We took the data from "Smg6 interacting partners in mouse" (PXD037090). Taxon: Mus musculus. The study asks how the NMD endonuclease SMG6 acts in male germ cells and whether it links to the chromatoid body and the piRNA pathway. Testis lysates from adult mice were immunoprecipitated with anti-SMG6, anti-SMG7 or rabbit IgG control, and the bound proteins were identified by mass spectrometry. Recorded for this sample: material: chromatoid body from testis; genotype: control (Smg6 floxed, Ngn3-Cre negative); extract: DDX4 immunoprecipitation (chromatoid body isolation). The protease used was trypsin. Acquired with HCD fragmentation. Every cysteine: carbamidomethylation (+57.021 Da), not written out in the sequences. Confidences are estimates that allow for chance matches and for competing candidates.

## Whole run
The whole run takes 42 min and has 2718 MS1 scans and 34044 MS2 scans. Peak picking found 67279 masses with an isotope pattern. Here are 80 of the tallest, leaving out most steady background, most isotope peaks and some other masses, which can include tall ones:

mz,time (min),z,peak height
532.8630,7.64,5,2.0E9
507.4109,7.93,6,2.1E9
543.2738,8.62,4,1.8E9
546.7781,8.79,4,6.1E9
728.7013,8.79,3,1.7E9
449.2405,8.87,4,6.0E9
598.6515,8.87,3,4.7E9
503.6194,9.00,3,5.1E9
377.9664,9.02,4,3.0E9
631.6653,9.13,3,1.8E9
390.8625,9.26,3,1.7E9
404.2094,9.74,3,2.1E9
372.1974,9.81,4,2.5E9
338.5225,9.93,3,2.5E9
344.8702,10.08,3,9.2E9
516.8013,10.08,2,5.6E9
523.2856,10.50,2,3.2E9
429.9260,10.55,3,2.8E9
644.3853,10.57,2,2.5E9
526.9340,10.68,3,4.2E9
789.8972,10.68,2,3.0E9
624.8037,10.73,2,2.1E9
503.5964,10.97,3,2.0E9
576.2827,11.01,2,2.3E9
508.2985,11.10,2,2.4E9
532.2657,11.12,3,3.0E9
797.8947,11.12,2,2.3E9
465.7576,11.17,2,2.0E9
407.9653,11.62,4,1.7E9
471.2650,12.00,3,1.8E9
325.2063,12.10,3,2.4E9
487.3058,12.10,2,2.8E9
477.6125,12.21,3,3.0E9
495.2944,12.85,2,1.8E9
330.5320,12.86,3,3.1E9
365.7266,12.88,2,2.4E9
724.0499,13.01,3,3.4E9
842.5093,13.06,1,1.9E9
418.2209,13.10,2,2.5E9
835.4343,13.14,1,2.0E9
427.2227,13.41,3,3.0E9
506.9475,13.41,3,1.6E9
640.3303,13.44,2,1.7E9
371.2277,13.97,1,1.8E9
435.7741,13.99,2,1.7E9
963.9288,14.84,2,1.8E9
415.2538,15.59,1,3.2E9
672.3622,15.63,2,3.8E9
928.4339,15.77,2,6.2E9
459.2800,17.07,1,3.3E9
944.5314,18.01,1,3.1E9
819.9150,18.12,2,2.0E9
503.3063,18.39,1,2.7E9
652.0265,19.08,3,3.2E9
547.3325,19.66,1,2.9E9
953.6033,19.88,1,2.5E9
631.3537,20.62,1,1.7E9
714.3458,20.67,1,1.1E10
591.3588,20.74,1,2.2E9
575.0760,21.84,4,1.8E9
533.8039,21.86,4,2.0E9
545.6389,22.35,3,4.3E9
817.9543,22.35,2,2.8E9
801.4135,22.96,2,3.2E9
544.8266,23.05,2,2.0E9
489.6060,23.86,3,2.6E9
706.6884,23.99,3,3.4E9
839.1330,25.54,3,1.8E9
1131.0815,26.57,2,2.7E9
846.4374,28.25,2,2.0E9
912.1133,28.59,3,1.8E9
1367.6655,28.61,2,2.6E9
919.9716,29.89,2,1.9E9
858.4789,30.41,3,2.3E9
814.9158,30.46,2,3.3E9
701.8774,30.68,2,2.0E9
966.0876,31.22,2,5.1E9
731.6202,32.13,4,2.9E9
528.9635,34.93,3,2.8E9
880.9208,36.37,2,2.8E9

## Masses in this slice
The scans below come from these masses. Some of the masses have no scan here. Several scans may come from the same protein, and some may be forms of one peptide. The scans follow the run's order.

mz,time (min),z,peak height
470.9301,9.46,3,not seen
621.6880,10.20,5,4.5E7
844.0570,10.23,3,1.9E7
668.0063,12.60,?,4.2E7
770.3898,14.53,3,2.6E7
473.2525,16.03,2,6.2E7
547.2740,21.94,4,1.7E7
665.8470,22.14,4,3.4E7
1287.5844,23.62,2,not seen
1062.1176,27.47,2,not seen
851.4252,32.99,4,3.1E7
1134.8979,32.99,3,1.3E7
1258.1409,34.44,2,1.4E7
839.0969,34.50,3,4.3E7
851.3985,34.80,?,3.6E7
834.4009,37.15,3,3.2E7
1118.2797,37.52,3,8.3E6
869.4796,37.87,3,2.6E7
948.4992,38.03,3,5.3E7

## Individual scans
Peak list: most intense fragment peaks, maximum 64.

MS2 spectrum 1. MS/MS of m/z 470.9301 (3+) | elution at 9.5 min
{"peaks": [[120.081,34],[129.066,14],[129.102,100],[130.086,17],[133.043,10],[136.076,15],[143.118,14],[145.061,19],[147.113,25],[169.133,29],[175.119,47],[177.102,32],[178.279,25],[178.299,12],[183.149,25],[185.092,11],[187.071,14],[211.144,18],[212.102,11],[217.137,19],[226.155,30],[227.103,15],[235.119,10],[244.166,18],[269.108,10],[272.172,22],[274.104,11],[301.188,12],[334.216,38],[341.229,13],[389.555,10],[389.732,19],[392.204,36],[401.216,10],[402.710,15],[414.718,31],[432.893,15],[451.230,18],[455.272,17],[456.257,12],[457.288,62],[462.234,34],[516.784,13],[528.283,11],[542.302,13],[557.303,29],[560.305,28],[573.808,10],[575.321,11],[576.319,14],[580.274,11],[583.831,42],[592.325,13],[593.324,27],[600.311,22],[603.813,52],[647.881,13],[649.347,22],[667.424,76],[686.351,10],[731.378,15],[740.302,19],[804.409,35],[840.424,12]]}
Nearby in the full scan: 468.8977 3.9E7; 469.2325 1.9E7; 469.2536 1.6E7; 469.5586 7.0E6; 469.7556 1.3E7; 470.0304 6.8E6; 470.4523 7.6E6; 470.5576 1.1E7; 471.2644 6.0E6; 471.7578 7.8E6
Interpretation: IMHQTVKELSPK [0.90]
From: Hexokinase-1 (Hk1, P17710)
Ion assignments: 129.102 is y1-H2O+, 130.086 is y1-NH3+, 147.113 is y1+, 217.137 is a2+, 226.155 is y2-H2O+, 244.166 is y2+, 389.555 is y10+++, 575.321 is y10-NH3++, 583.831 is y10++, 649.347 is y11++

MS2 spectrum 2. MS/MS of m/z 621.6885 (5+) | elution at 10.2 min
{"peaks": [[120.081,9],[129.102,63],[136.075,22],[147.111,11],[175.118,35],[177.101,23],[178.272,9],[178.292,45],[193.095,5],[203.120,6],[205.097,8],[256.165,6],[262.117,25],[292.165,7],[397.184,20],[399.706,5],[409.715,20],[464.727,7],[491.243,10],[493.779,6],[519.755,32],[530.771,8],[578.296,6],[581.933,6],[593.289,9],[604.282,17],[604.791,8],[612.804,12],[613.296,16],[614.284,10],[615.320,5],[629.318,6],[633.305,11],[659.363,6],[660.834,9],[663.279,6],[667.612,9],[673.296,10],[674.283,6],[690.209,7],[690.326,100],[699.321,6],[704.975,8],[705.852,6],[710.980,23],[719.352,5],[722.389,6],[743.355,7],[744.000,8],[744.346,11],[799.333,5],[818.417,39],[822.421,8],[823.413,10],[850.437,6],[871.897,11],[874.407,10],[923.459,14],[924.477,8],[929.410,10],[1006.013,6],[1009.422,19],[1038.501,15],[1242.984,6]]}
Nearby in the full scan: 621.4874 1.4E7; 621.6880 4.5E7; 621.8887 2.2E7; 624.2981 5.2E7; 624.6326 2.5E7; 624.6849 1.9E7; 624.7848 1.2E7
Interpretation: none found

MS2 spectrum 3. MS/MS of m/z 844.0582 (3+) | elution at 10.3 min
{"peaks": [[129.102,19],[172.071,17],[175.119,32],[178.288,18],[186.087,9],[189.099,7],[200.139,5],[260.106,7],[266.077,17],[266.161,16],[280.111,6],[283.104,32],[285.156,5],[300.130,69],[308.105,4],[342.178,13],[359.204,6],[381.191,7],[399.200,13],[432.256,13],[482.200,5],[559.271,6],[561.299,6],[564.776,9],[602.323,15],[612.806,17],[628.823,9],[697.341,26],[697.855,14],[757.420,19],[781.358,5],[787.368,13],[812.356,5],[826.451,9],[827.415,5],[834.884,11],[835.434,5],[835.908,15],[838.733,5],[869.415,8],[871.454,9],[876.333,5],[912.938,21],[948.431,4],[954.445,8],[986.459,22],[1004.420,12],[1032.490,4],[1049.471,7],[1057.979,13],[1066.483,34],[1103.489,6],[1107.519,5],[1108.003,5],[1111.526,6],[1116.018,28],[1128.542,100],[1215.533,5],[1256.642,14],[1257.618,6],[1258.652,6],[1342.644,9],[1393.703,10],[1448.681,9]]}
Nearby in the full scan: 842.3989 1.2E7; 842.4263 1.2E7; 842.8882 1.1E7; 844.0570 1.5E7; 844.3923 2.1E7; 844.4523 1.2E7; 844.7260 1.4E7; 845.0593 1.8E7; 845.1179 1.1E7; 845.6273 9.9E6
Interpretation: NGQVCFSTQDHKPCNPVEKER [0.99]
From: Protein phosphatase 1B (Ppm1b, P36993)
Ion assignments: 172.071 is b2+, 175.119 is y1+, 186.087 is internal GQ, 260.106 is internal VC, 266.161 is internal HK, 280.111 is internal CF-CO, 283.104 is b3-NH3+, 285.156 is internal GQV, 300.130 is b3+, 308.105 is internal CF, 381.191 is b4-H2O+, 399.200 is b4+, 432.256 is y3+, 482.200 is internal TQDH, 561.299 is y4+, 564.776 is y9++, 628.823 is y10++, 757.420 is y6+, 869.415 is y14++, 871.454 is y7+, 912.938 is y15++, 986.459 is y16++, 1004.420 is b9-H2O+, 1057.979 is y17-NH3++, 1066.483 is y17++, 1111.526 is y9-NH3+, 1116.018 is y18++, 1128.542 is y9+, 1256.642 is y10+, 1393.703 is y11+

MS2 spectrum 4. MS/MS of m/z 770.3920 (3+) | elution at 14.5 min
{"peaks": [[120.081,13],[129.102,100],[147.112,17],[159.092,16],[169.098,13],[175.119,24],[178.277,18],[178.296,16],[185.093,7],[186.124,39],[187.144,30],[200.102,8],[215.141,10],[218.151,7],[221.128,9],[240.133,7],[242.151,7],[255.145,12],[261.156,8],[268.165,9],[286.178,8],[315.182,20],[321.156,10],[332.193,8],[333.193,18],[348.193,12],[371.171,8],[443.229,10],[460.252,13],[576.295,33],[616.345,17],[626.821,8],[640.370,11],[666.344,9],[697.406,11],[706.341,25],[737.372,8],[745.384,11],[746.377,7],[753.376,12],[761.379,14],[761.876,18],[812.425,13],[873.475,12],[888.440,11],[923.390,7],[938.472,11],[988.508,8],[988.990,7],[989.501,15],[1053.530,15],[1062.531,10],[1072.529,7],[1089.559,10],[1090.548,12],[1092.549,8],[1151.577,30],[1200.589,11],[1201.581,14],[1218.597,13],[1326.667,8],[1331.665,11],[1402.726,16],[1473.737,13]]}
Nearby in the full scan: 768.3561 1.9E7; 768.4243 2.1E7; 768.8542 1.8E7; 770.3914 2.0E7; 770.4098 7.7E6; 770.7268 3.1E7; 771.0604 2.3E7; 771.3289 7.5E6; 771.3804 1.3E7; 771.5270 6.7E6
Interpretation: GKFTTSDVAAIETDKEGVQNAK [0.99]
From: Hexokinase-1 (Hk1, P17710)
Ion assignments: 120.081 is imm(F), 129.102 is y1-H2O+, 147.112 is y1+, 169.098 is b2-NH3+, 186.124 is b2+, 218.151 is y2+, 242.151 is internal VAA, 315.182 is b3-H2O+, 332.193 is y3+, 333.193 is b3+, 443.229 is y4-NH3+, 460.252 is y4+, 616.345 is y6+, 666.344 is y12++, 737.372 is y14++, 745.384 is y7+, 873.475 is y8+, 938.472 is y18++, 988.508 is y9+, 988.990 is y19++, 989.501 is b19++, 1053.530 is y20-H2O++, 1062.531 is y20++, 1072.529 is y10-NH3+, 1089.559 is y10+, 1200.589 is y11-H2O+, 1201.581 is y11-NH3+, 1218.597 is y11+, 1331.665 is y12+, 1402.726 is y13+, 1473.737 is y14+

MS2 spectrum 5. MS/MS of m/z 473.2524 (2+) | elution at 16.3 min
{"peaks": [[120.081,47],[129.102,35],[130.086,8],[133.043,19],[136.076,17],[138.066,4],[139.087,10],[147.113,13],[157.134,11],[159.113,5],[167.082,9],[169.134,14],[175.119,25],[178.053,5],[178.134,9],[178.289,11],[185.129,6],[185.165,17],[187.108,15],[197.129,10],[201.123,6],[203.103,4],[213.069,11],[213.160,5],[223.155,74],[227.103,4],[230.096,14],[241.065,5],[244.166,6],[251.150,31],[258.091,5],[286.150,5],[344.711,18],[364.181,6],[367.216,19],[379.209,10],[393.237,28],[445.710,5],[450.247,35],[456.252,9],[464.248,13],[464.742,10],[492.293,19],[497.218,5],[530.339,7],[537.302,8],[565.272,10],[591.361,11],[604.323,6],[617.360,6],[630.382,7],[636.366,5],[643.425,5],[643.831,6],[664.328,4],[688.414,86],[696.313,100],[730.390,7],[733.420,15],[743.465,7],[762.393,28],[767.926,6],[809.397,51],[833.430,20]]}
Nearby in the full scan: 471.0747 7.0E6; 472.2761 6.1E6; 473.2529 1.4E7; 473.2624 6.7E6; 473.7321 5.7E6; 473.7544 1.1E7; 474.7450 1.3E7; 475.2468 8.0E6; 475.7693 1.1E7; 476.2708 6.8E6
Interpretation: CPPVIFGR [0.99]
From: Calicin (Ccin, Q8CDE2)
Ion assignments: 120.081 is imm(F), 133.043 is a1+, 175.119 is y1+, 230.096 is a2+, 258.091 is b2+, 344.711 is y6++, 379.209 is y3+, 393.237 is y7++, 464.248 is precursor-H2O++, 464.742 is precursor-NH3++, 492.293 is y4+, 591.361 is y5+, 688.414 is y6+

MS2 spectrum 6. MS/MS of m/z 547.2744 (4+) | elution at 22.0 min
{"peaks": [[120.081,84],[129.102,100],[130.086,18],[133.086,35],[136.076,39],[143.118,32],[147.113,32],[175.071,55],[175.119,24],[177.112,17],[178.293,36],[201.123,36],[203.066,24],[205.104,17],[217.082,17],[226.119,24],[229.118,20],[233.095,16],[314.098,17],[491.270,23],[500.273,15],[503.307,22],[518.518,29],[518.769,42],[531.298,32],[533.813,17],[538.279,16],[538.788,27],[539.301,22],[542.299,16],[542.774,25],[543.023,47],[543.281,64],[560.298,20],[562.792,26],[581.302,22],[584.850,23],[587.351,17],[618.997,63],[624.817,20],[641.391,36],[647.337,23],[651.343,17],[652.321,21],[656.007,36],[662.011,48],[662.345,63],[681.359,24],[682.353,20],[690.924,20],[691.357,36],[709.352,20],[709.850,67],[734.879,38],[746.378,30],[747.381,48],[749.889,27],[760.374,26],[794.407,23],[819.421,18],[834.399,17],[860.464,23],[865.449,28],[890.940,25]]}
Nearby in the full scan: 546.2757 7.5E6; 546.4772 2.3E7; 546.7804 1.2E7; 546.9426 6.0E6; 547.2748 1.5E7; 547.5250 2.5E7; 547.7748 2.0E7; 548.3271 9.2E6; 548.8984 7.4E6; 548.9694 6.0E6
Interpretation: DSELDKHLESRVEEIMQK [0.99]
From: Protein phosphatase 1B (Ppm1b, P36993)
Ion assignments: 129.102 is y1-H2O+, 130.086 is y1-NH3+, 147.113 is y1+, 175.071 is a2+, 203.066 is b2+, 314.098 is b3-H2O+, 518.518 is y17++++, 518.769 is y17++++ M+1, 542.774 is precursor-H2O++++, 543.023 is precursor-NH3++++, 560.298 is y9++, 581.302 is y14+++, 618.997 is y15+++, 624.817 is y10++, 662.011 is y16+++, 662.345 is y16+++ M+1, 681.359 is y11++, 749.889 is y12++, 834.399 is b14++, 890.940 is b15++

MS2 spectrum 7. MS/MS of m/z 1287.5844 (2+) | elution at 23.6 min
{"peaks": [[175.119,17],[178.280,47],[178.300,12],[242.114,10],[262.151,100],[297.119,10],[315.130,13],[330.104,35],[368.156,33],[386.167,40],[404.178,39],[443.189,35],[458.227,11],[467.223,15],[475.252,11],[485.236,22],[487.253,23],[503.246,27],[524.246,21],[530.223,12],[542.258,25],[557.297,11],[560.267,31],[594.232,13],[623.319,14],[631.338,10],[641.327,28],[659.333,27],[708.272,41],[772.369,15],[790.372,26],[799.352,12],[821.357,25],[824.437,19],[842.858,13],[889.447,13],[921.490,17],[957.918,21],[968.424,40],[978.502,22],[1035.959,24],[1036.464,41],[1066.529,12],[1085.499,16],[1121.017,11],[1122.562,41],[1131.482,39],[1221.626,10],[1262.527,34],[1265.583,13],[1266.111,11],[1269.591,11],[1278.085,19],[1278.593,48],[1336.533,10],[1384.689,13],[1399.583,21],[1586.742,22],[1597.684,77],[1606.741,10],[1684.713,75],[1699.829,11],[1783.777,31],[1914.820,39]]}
Interpretation: SGSTAVGVMVSPTHMYFINCGDSR via the M+1 peak [0.99]
From: Protein phosphatase 1B (Ppm1b, P36993)
Ion assignments: 175.119 is y1+, 262.151 is y2+, 315.130 is b4-H2O+, 386.167 is b5-H2O+, 404.178 is b5+, 475.252 is a6+, 485.236 is b6-H2O+, 503.246 is b6+, 542.258 is b7-H2O+, 560.267 is b7+, 594.232 is y5+, 631.338 is a8+, 641.327 is b8-H2O+, 659.333 is b8+, 708.272 is y6+, 772.369 is b9-H2O+, 790.372 is b9+, 799.352 is y13++, 821.357 is y7+, 842.858 is y14++, 889.447 is b10+, 957.918 is y16++, 968.424 is y8+, 1035.959 is y18++, 1036.464 is y18++ M+1, 1085.499 is y19++, 1121.017 is y20++, 1131.482 is y9+, 1262.527 is y10+, 1278.085 is precursor-H2O++, 1278.593 is precursor-H2O++ M+1, 1399.583 is y11+, 1597.684 is y13+, 1684.713 is y14+, 1783.777 is y15+, 1914.820 is y16+

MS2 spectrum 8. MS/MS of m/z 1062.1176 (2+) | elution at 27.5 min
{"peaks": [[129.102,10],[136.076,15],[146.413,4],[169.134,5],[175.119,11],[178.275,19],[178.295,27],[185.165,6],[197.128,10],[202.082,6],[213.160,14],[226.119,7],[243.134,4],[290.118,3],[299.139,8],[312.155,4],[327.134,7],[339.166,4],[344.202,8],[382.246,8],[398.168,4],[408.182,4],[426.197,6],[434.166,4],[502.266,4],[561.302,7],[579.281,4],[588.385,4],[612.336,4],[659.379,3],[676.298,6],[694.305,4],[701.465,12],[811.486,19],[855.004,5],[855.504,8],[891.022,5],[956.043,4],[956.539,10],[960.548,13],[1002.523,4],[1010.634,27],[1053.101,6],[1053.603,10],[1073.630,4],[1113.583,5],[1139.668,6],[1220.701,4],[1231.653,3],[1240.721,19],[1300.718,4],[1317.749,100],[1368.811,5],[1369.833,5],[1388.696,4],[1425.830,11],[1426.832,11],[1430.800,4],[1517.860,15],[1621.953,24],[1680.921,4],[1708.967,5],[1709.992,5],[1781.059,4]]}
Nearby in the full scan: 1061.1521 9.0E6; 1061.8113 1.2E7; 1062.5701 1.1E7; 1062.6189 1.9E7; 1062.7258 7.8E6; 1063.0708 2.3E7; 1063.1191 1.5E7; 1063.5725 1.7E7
Interpretation: VLMASPVGKTEPQVLATLLR [0.99]
From: Importin-4 (Ipo4, Q8VI75)
Ion assignments: 175.119 is y1+, 185.165 is a2+, 213.160 is b2+, 344.202 is b3+, 382.246 is internal PVGK, 502.266 is b5+, 612.336 is internal PVGKTE, 811.486 is y15++, 855.004 is y16++, 855.504 is y16++ M+1, 956.043 is y18++, 1010.634 is y9+, 1053.101 is precursor-H2O++, 1053.603 is precursor-NH3++, 1113.583 is b11+, 1139.668 is y10+, 1240.721 is y11+, 1368.811 is y12+, 1425.830 is y13+, 1426.832 is y13+ M+1, 1621.953 is y15+, 1708.967 is y16+
Looks chimeric with: ELNSYSIPFLGSDISVVKR [z=2] - 243.134 is b2+, 588.385 is y5+, 694.305 is b6+, 701.465 is y6+, 960.548 is y9+, 1073.630 is y10+, 1220.701 is y11+, 1317.749 is y12+, 1517.860 is y14+, 1680.921 is y15+

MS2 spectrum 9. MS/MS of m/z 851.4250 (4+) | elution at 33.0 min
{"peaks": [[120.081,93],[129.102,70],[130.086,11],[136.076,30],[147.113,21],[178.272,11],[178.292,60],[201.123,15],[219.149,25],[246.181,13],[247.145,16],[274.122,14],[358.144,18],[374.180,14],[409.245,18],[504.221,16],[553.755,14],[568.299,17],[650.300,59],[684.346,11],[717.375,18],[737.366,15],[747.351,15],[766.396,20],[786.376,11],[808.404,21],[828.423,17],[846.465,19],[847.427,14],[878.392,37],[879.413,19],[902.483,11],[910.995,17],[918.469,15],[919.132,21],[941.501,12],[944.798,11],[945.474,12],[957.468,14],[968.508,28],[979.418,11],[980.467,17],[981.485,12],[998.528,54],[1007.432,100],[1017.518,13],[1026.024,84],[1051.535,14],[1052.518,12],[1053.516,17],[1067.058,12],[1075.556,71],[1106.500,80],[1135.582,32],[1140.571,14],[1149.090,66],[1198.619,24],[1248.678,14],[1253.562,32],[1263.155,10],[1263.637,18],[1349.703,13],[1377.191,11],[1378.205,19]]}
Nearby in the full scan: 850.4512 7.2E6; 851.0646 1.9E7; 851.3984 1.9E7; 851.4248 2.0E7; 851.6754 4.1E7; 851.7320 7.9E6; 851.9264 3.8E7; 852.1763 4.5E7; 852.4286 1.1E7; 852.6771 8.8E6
Interpretation: KFMQDPMEVFVDDETKLTLHGLQQYYVK [0.99]
From: ATP-dependent RNA helicase DDX39A (Ddx39a, Q8VDW0)
Ion assignments: 120.081 is imm(F), 129.102 is y1-H2O+, 130.086 is y1-NH3+, 136.076 is imm(Y), 147.113 is y1+, 219.149 is internal VF-CO, 246.181 is y2+, 247.145 is internal VF, 358.144 is internal PME, 374.180 is b6++, 409.245 is y3+, 504.221 is b8++, 553.755 is b9++, 568.299 is y9++, 650.300 is b5+, 684.346 is y17+++, 717.375 is y18+++, 747.351 is b6+, 766.396 is y19+++, 828.423 is y6+, 846.465 is y14++, 878.392 is b7+, 902.483 is y15-NH3++, 910.995 is y15++, 918.469 is y23+++, 941.501 is y7+, 968.508 is y16++, 981.485 is y8-NH3+, 998.528 is y8+, 1007.432 is b8+, 1017.518 is y17-NH3++, 1026.024 is y17++, 1067.058 is y18-NH3++, 1075.556 is y18++, 1106.500 is b9+, 1135.582 is y9+, 1140.571 is y19-NH3++, 1149.090 is y19++, 1198.619 is y20++, 1248.678 is y10+, 1253.562 is b10+, 1263.155 is y21++, 1349.703 is y11+, 1377.191 is y23++

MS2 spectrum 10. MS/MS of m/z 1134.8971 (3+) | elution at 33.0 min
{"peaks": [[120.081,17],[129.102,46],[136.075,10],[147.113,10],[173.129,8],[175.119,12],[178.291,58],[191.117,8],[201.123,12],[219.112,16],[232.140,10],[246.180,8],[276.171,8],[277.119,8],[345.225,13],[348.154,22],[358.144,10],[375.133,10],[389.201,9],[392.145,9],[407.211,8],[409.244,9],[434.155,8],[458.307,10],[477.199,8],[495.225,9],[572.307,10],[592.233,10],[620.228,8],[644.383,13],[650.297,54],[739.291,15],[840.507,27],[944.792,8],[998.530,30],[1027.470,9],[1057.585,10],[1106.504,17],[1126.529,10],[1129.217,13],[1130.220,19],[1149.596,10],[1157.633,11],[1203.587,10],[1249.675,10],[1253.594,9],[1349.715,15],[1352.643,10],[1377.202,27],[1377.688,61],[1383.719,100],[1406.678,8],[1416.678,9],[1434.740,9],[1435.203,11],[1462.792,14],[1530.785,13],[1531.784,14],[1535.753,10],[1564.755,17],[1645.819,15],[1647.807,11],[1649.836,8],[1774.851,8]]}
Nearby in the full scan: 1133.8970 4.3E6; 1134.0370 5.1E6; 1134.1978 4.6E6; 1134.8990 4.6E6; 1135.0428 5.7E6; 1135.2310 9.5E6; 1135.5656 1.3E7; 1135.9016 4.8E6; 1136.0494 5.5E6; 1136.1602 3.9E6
The same neutral mass as scan 9, at another charge and at about the same time. The peaks in common include scan 9's b5+, b9+, y1+, y2+, y3+, y8+, y11+ and y23++.
Interpretation: KFMQDPMEVFVDDETKLTLHGLQQYYVK [0.90]
From: ATP-dependent RNA helicase DDX39A (Ddx39a, Q8VDW0)
Ion assignments: 120.081 is imm(F), 129.102 is y1-H2O+, 136.075 is imm(Y), 147.113 is y1+, 246.180 is y2+, 276.171 is b2+, 358.144 is internal PME, 375.133 is internal MQD, 389.201 is b3-H2O+, 407.211 is b3+, 409.244 is y3+, 477.199 is internal FVDD, 572.307 is y4+, 650.297 is b5+, 998.530 is y8+, 1027.470 is b17++, 1106.504 is b9+, 1129.217 is precursor-NH3+++, 1349.715 is y11+, 1352.643 is b11+, 1377.202 is y23++, 1462.792 is y12+

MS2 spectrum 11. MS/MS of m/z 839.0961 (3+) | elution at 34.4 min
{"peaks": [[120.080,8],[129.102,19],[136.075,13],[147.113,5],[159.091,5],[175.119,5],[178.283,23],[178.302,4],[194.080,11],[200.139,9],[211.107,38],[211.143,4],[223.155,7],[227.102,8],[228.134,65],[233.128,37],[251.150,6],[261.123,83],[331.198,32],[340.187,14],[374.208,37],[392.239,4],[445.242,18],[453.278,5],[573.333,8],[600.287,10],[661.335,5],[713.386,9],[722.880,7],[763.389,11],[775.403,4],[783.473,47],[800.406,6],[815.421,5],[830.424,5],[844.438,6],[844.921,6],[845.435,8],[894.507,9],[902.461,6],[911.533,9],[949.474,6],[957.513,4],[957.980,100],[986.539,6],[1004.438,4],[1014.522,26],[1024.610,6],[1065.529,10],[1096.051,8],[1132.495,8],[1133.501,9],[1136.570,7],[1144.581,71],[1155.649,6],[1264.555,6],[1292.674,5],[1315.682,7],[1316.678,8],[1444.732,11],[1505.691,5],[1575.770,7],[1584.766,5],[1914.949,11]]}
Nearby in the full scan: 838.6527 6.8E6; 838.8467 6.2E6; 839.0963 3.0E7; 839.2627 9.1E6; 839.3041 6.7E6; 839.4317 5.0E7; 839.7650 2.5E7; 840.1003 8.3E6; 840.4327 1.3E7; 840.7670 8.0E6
Interpretation: VQPYLPELMECMLQPLKNPSK [0.99]
From: Importin-4 (Ipo4, Q8VI75)
Ion assignments: 129.102 is y1-H2O+, 136.075 is imm(Y), 147.113 is y1+, 200.139 is a2+, 211.107 is b2-NH3+, 211.143 is internal LP, 227.102 is internal PE, 228.134 is b2+, 233.128 is internal PY-CO, 261.123 is internal PY, 331.198 is y3+, 340.187 is internal LPE, 374.208 is internal PYL, 392.239 is y7++, 445.242 is y4+, 573.333 is y5+, 713.386 is internal PYLPEL, 763.389 is y19+++, 783.473 is y7+, 844.921 is y14++, 894.507 is y8-NH3+, 911.533 is y8+, 949.474 is y16-NH3++, 957.980 is y16++, 1014.522 is y17++, 1024.610 is y9+, 1096.051 is y18++, 1144.581 is y19++, 1155.649 is y10+, 1315.682 is y11+, 1316.678 is y11+ M+1, 1444.732 is y12+, 1575.770 is y13+, 1914.949 is y16+

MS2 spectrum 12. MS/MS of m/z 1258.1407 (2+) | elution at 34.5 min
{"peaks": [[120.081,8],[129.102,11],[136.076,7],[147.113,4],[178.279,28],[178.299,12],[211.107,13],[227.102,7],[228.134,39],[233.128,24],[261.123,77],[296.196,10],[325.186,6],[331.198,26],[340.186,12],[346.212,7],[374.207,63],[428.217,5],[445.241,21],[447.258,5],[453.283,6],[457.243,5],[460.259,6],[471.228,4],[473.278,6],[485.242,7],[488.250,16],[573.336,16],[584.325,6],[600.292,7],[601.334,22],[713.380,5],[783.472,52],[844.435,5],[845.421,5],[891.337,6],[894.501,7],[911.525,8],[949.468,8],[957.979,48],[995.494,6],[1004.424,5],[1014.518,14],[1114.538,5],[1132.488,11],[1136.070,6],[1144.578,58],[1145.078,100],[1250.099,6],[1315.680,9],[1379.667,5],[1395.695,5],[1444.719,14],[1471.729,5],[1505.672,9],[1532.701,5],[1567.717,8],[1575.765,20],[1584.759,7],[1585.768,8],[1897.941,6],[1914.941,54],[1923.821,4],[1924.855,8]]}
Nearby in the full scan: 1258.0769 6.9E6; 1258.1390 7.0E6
Same neutral mass as scan 11, at another charge and at about the same time. The peaks in common include that scan's y8+, y11+, y12+, y13+, y16+, y16++, y17++ and y19++.
Interpretation: VQPYLPELMECMLQPLKNPSK [0.99]
From: Importin-4 (Ipo4, Q8VI75)
Ion assignments: 129.102 is y1-H2O+, 136.076 is imm(Y), 147.113 is y1+, 211.107 is b2-NH3+, 227.102 is internal PE, 228.134 is b2+, 233.128 is internal PY-CO, 261.123 is internal PY, 325.186 is b3+, 331.198 is y3+, 340.186 is internal LPE, 374.207 is internal PYL, 428.217 is y4-NH3+, 445.241 is y4+, 453.283 is internal PLKN, 460.259 is a4+, 471.228 is b4-NH3+, 488.250 is b4+, 573.336 is y5+, 601.334 is b5+, 783.472 is y7+, 894.501 is y8-NH3+, 911.525 is y8+, 949.468 is y16-NH3++, 957.979 is y16++, 1014.518 is y17++, 1136.070 is y19-NH3++, 1144.578 is y19++, 1145.078 is y19++ M+1, 1315.680 is y11+, 1444.719 is y12+, 1575.765 is y13+, 1897.941 is y16-NH3+, 1914.941 is y16+

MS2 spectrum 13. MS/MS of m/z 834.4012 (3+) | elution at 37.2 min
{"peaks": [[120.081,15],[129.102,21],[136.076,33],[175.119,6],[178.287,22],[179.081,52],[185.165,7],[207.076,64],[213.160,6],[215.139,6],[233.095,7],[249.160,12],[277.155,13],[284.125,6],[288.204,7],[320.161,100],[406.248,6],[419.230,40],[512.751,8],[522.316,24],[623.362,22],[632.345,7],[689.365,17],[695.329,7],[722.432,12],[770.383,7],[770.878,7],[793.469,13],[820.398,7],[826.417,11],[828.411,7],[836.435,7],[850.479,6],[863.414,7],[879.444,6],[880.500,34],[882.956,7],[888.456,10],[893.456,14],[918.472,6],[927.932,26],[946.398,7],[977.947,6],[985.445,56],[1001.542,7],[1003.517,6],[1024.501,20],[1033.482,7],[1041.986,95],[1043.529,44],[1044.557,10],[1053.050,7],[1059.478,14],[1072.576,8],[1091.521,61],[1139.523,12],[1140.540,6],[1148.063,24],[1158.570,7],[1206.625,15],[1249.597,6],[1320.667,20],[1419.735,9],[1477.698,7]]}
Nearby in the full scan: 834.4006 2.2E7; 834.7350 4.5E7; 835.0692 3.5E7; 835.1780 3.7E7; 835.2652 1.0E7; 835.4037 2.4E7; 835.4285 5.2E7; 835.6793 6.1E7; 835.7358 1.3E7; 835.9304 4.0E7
Interpretation: unknown
Part of the spectrum fits: GKNQAFLELATEEAAITMVNYYSAVTPHLR [z=4] - 175.119 is y1+, 288.204 is y2+, 522.316 is y4+, 623.362 is y5+, 722.432 is y6+, 793.469 is y7+, 880.500 is y8+, 888.456 is b8+, 1001.542 is b9+, 1072.576 is b10+, 1206.625 is y10+, 1320.667 is y11+, 1419.735 is y12+

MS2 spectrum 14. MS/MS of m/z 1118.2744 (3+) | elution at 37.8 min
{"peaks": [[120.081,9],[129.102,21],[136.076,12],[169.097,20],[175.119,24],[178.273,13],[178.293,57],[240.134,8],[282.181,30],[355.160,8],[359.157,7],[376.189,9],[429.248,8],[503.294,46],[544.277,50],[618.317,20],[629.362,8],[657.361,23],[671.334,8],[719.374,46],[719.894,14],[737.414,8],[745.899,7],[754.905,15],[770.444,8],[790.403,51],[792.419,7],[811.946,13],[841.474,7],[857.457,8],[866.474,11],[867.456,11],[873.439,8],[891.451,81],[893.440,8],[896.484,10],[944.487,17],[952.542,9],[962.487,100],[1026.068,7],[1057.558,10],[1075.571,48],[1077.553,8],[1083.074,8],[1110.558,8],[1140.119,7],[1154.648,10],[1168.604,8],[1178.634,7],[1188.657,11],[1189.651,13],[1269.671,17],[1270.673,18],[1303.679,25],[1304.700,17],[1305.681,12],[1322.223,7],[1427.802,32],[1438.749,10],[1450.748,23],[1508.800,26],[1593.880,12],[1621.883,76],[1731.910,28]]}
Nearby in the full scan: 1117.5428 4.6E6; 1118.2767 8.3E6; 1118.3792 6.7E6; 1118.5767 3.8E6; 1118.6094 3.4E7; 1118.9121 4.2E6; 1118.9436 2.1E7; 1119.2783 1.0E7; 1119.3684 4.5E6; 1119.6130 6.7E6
Interpretation: ATEQLQTILRDPAALPALFDLLATATDSQIR [0.99]
From: Importin-4 (Ipo4, Q8VI75)
Ion assignments: 120.081 is imm(F), 169.097 is internal PA, 175.119 is y1+, 240.134 is internal PAA, 282.181 is internal ALP, 355.160 is internal DPAA, 359.157 is internal TEQ, 376.189 is internal LFD, 429.248 is internal PALF, 503.294 is y4+, 544.277 is internal PALFD, 618.317 is y5+, 657.361 is internal PALFDL, 671.334 is b6+, 719.374 is y6+, 745.899 is b14-H2O++, 754.905 is b14++, 790.403 is y7+, 857.457 is y16-H2O++, 866.474 is y16++, 867.456 is b8-H2O+, 873.439 is y8-H2O+, 891.451 is y8+, 944.487 is y9-H2O+, 962.487 is y9+, 1057.558 is y10-H2O+, 1075.571 is y10+, 1083.074 is b20++, 1154.648 is b10+, 1188.657 is y11+, 1189.651 is y11+ M+1, 1269.671 is b11+, 1270.673 is b11+ M+1, 1303.679 is y12+, 1450.748 is y13+, 1508.800 is b14+, 1621.883 is b15+, 1731.910 is y16+

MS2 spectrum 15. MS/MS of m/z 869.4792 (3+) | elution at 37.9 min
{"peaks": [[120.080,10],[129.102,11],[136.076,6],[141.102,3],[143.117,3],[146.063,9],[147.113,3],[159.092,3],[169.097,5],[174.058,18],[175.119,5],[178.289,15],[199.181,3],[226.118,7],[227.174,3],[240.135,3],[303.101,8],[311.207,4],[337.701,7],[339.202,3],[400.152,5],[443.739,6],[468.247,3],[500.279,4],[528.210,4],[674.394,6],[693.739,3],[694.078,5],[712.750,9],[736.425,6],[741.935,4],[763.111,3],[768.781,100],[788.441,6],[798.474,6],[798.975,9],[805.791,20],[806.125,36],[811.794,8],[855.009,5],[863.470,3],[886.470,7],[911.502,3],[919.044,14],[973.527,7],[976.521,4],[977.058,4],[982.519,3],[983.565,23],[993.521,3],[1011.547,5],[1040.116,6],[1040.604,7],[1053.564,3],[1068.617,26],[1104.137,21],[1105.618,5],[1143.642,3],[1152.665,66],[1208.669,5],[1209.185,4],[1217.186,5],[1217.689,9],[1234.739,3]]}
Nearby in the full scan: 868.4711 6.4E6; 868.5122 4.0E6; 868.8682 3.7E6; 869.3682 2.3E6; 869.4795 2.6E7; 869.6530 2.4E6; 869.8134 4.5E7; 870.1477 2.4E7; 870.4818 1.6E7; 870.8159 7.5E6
Interpretation: [Acetyl]-MEPAGLEQILKELLLPDTERIR [0.99]
From: Importin-4 (Ipo4, Q8VI75)
Ion assignments: 141.102 is internal PA-CO, 146.063 is a1+, 169.097 is internal PA, 174.058 is b1+, 175.119 is y1+, 199.181 is internal IL-CO, 226.118 is internal PAG, 227.174 is internal IL, 303.101 is b2+, 337.701 is y5++, 339.202 is internal PAGL, 400.152 is b3+, 443.739 is y7++, 468.247 is internal PAGLE, 500.279 is y8++, 528.210 is b5+, 674.394 is y5+, 736.425 is y19+++, 741.935 is y12++, 768.781 is y20+++, 798.474 is y13++, 798.975 is y13++ M+1, 811.794 is y21+++, 855.009 is y14++, 863.470 is precursor-H2O+++, 886.470 is y7+, 919.044 is y15++, 982.519 is y8-NH3+, 983.565 is y16++, 1040.116 is y17++, 1068.617 is y18++, 1104.137 is y19++, 1152.665 is y20++, 1208.669 is y21-NH3++, 1217.186 is y21++, 1217.689 is y21++ M+1

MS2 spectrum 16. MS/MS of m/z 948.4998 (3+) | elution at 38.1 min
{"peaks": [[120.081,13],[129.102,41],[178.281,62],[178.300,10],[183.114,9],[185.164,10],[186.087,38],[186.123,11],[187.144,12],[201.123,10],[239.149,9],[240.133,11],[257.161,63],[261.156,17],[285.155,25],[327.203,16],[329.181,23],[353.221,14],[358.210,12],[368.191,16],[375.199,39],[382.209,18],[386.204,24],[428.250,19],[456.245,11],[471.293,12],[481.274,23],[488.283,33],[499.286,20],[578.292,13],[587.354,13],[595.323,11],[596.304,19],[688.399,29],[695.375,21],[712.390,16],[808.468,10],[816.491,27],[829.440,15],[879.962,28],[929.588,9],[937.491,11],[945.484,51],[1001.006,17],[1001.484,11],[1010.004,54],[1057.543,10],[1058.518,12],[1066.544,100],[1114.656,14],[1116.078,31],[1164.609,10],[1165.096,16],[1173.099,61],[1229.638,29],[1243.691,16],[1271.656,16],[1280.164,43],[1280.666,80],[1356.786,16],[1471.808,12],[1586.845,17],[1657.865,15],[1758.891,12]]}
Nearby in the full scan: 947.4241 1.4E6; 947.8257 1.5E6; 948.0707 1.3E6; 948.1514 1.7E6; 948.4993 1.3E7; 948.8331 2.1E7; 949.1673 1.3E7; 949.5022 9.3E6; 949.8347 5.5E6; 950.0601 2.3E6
Interpretation: GAGVTLNVLEMTADDLENALKTVINNK [0.99]
From: UDP-glucuronosyltransferase 1A7 (Ugt1a7, Q6ZQM8) (or a close relative)
Ion assignments: 129.102 is y1-H2O+, 183.114 is internal VT-H2O, 186.087 is b3+, 201.123 is internal VT, 257.161 is a4+, 261.156 is y2+, 285.155 is b4+, 327.203 is internal LNV, 329.181 is internal TLN, 358.210 is a5+, 368.191 is b5-H2O+, 375.199 is y3+, 386.204 is b5+, 428.250 is internal VTLN, 456.245 is internal NVLE, 471.293 is a6+, 481.274 is b6-H2O+, 488.283 is y4+, 499.286 is b6+, 587.354 is y5+, 595.323 is b7-H2O+, 596.304 is b7-NH3+, 688.399 is y6+, 695.375 is b8-NH3+, 712.390 is b8+, 808.468 is b9-NH3+, 816.491 is y7+, 829.440 is y15++, 879.962 is y16++, 929.588 is y8+, 937.491 is b10-NH3+, 945.484 is y17++, 1001.006 is y18-H2O++, 1001.484 is y18-NH3++, 1010.004 is y18++, 1057.543 is y19-H2O++, 1066.544 is y19++, 1114.656 is y10+, 1116.078 is y20++, 1164.609 is y21-NH3++, 1173.099 is y21++, 1229.638 is y22++, 1243.691 is y11+, 1271.656 is y23-NH3++, 1280.164 is y23++, 1280.666 is y23++ M+1, 1356.786 is y12+, 1471.808 is y13+, 1586.845 is y14+, 1657.865 is y15+, 1758.891 is y16+

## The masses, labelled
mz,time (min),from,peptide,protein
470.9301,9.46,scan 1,IMHQTVKELSPK,Hk1
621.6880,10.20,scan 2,no label,-
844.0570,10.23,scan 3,NGQVCFSTQDHKPCNPVEKER,Ppm1b
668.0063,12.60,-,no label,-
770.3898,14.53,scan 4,GKFTTSDVAAIETDKEGVQNAK,Hk1
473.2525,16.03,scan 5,CPPVIFGR,Ccin
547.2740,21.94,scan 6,DSELDKHLESRVEEIMQK,Ppm1b
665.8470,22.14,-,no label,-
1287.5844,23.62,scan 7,SGSTAVGVMVSPTHMYFINCGDSR via the M+1 peak,Ppm1b
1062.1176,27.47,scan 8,VLMASPVGKTEPQVLATLLR,Ipo4
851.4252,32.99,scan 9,KFMQDPMEVFVDDETKLTLHGLQQYYVK,Ddx39a
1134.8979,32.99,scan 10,KFMQDPMEVFVDDETKLTLHGLQQYYVK,Ddx39a
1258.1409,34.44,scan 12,VQPYLPELMECMLQPLKNPSK,Ipo4
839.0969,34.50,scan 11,VQPYLPELMECMLQPLKNPSK,Ipo4
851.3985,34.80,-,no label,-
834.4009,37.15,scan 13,no label,-
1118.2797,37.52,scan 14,ATEQLQTILRDPAALPALFDLLATATDSQIR,Ipo4
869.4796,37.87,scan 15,[Acetyl]-MEPAGLEQILKELLLPDTERIR,Ipo4
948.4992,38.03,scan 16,GAGVTLNVLEMTADDLENALKTVINNK,Ugt1a7 (or a close relative)

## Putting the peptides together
- Scans 1 and 4: 2 peptides of Hexokinase-1 (Hk1, P17710). These scans cover residues 388-409 and 930-941 of its 974 residues.
- Scans 3, 6 and 7: 3 peptides of Protein phosphatase 1B (Ppm1b, P36993). These scans cover residues 130-153, 159-179 and 309-326 of its 390 residues.
- Scans 8, 11, 12, 14 and 15: 4 peptides of Importin-4 (Ipo4, Q8VI75). These scans cover residues 1-22, 24-54, 473-493 and 969-988 of its 1082 residues.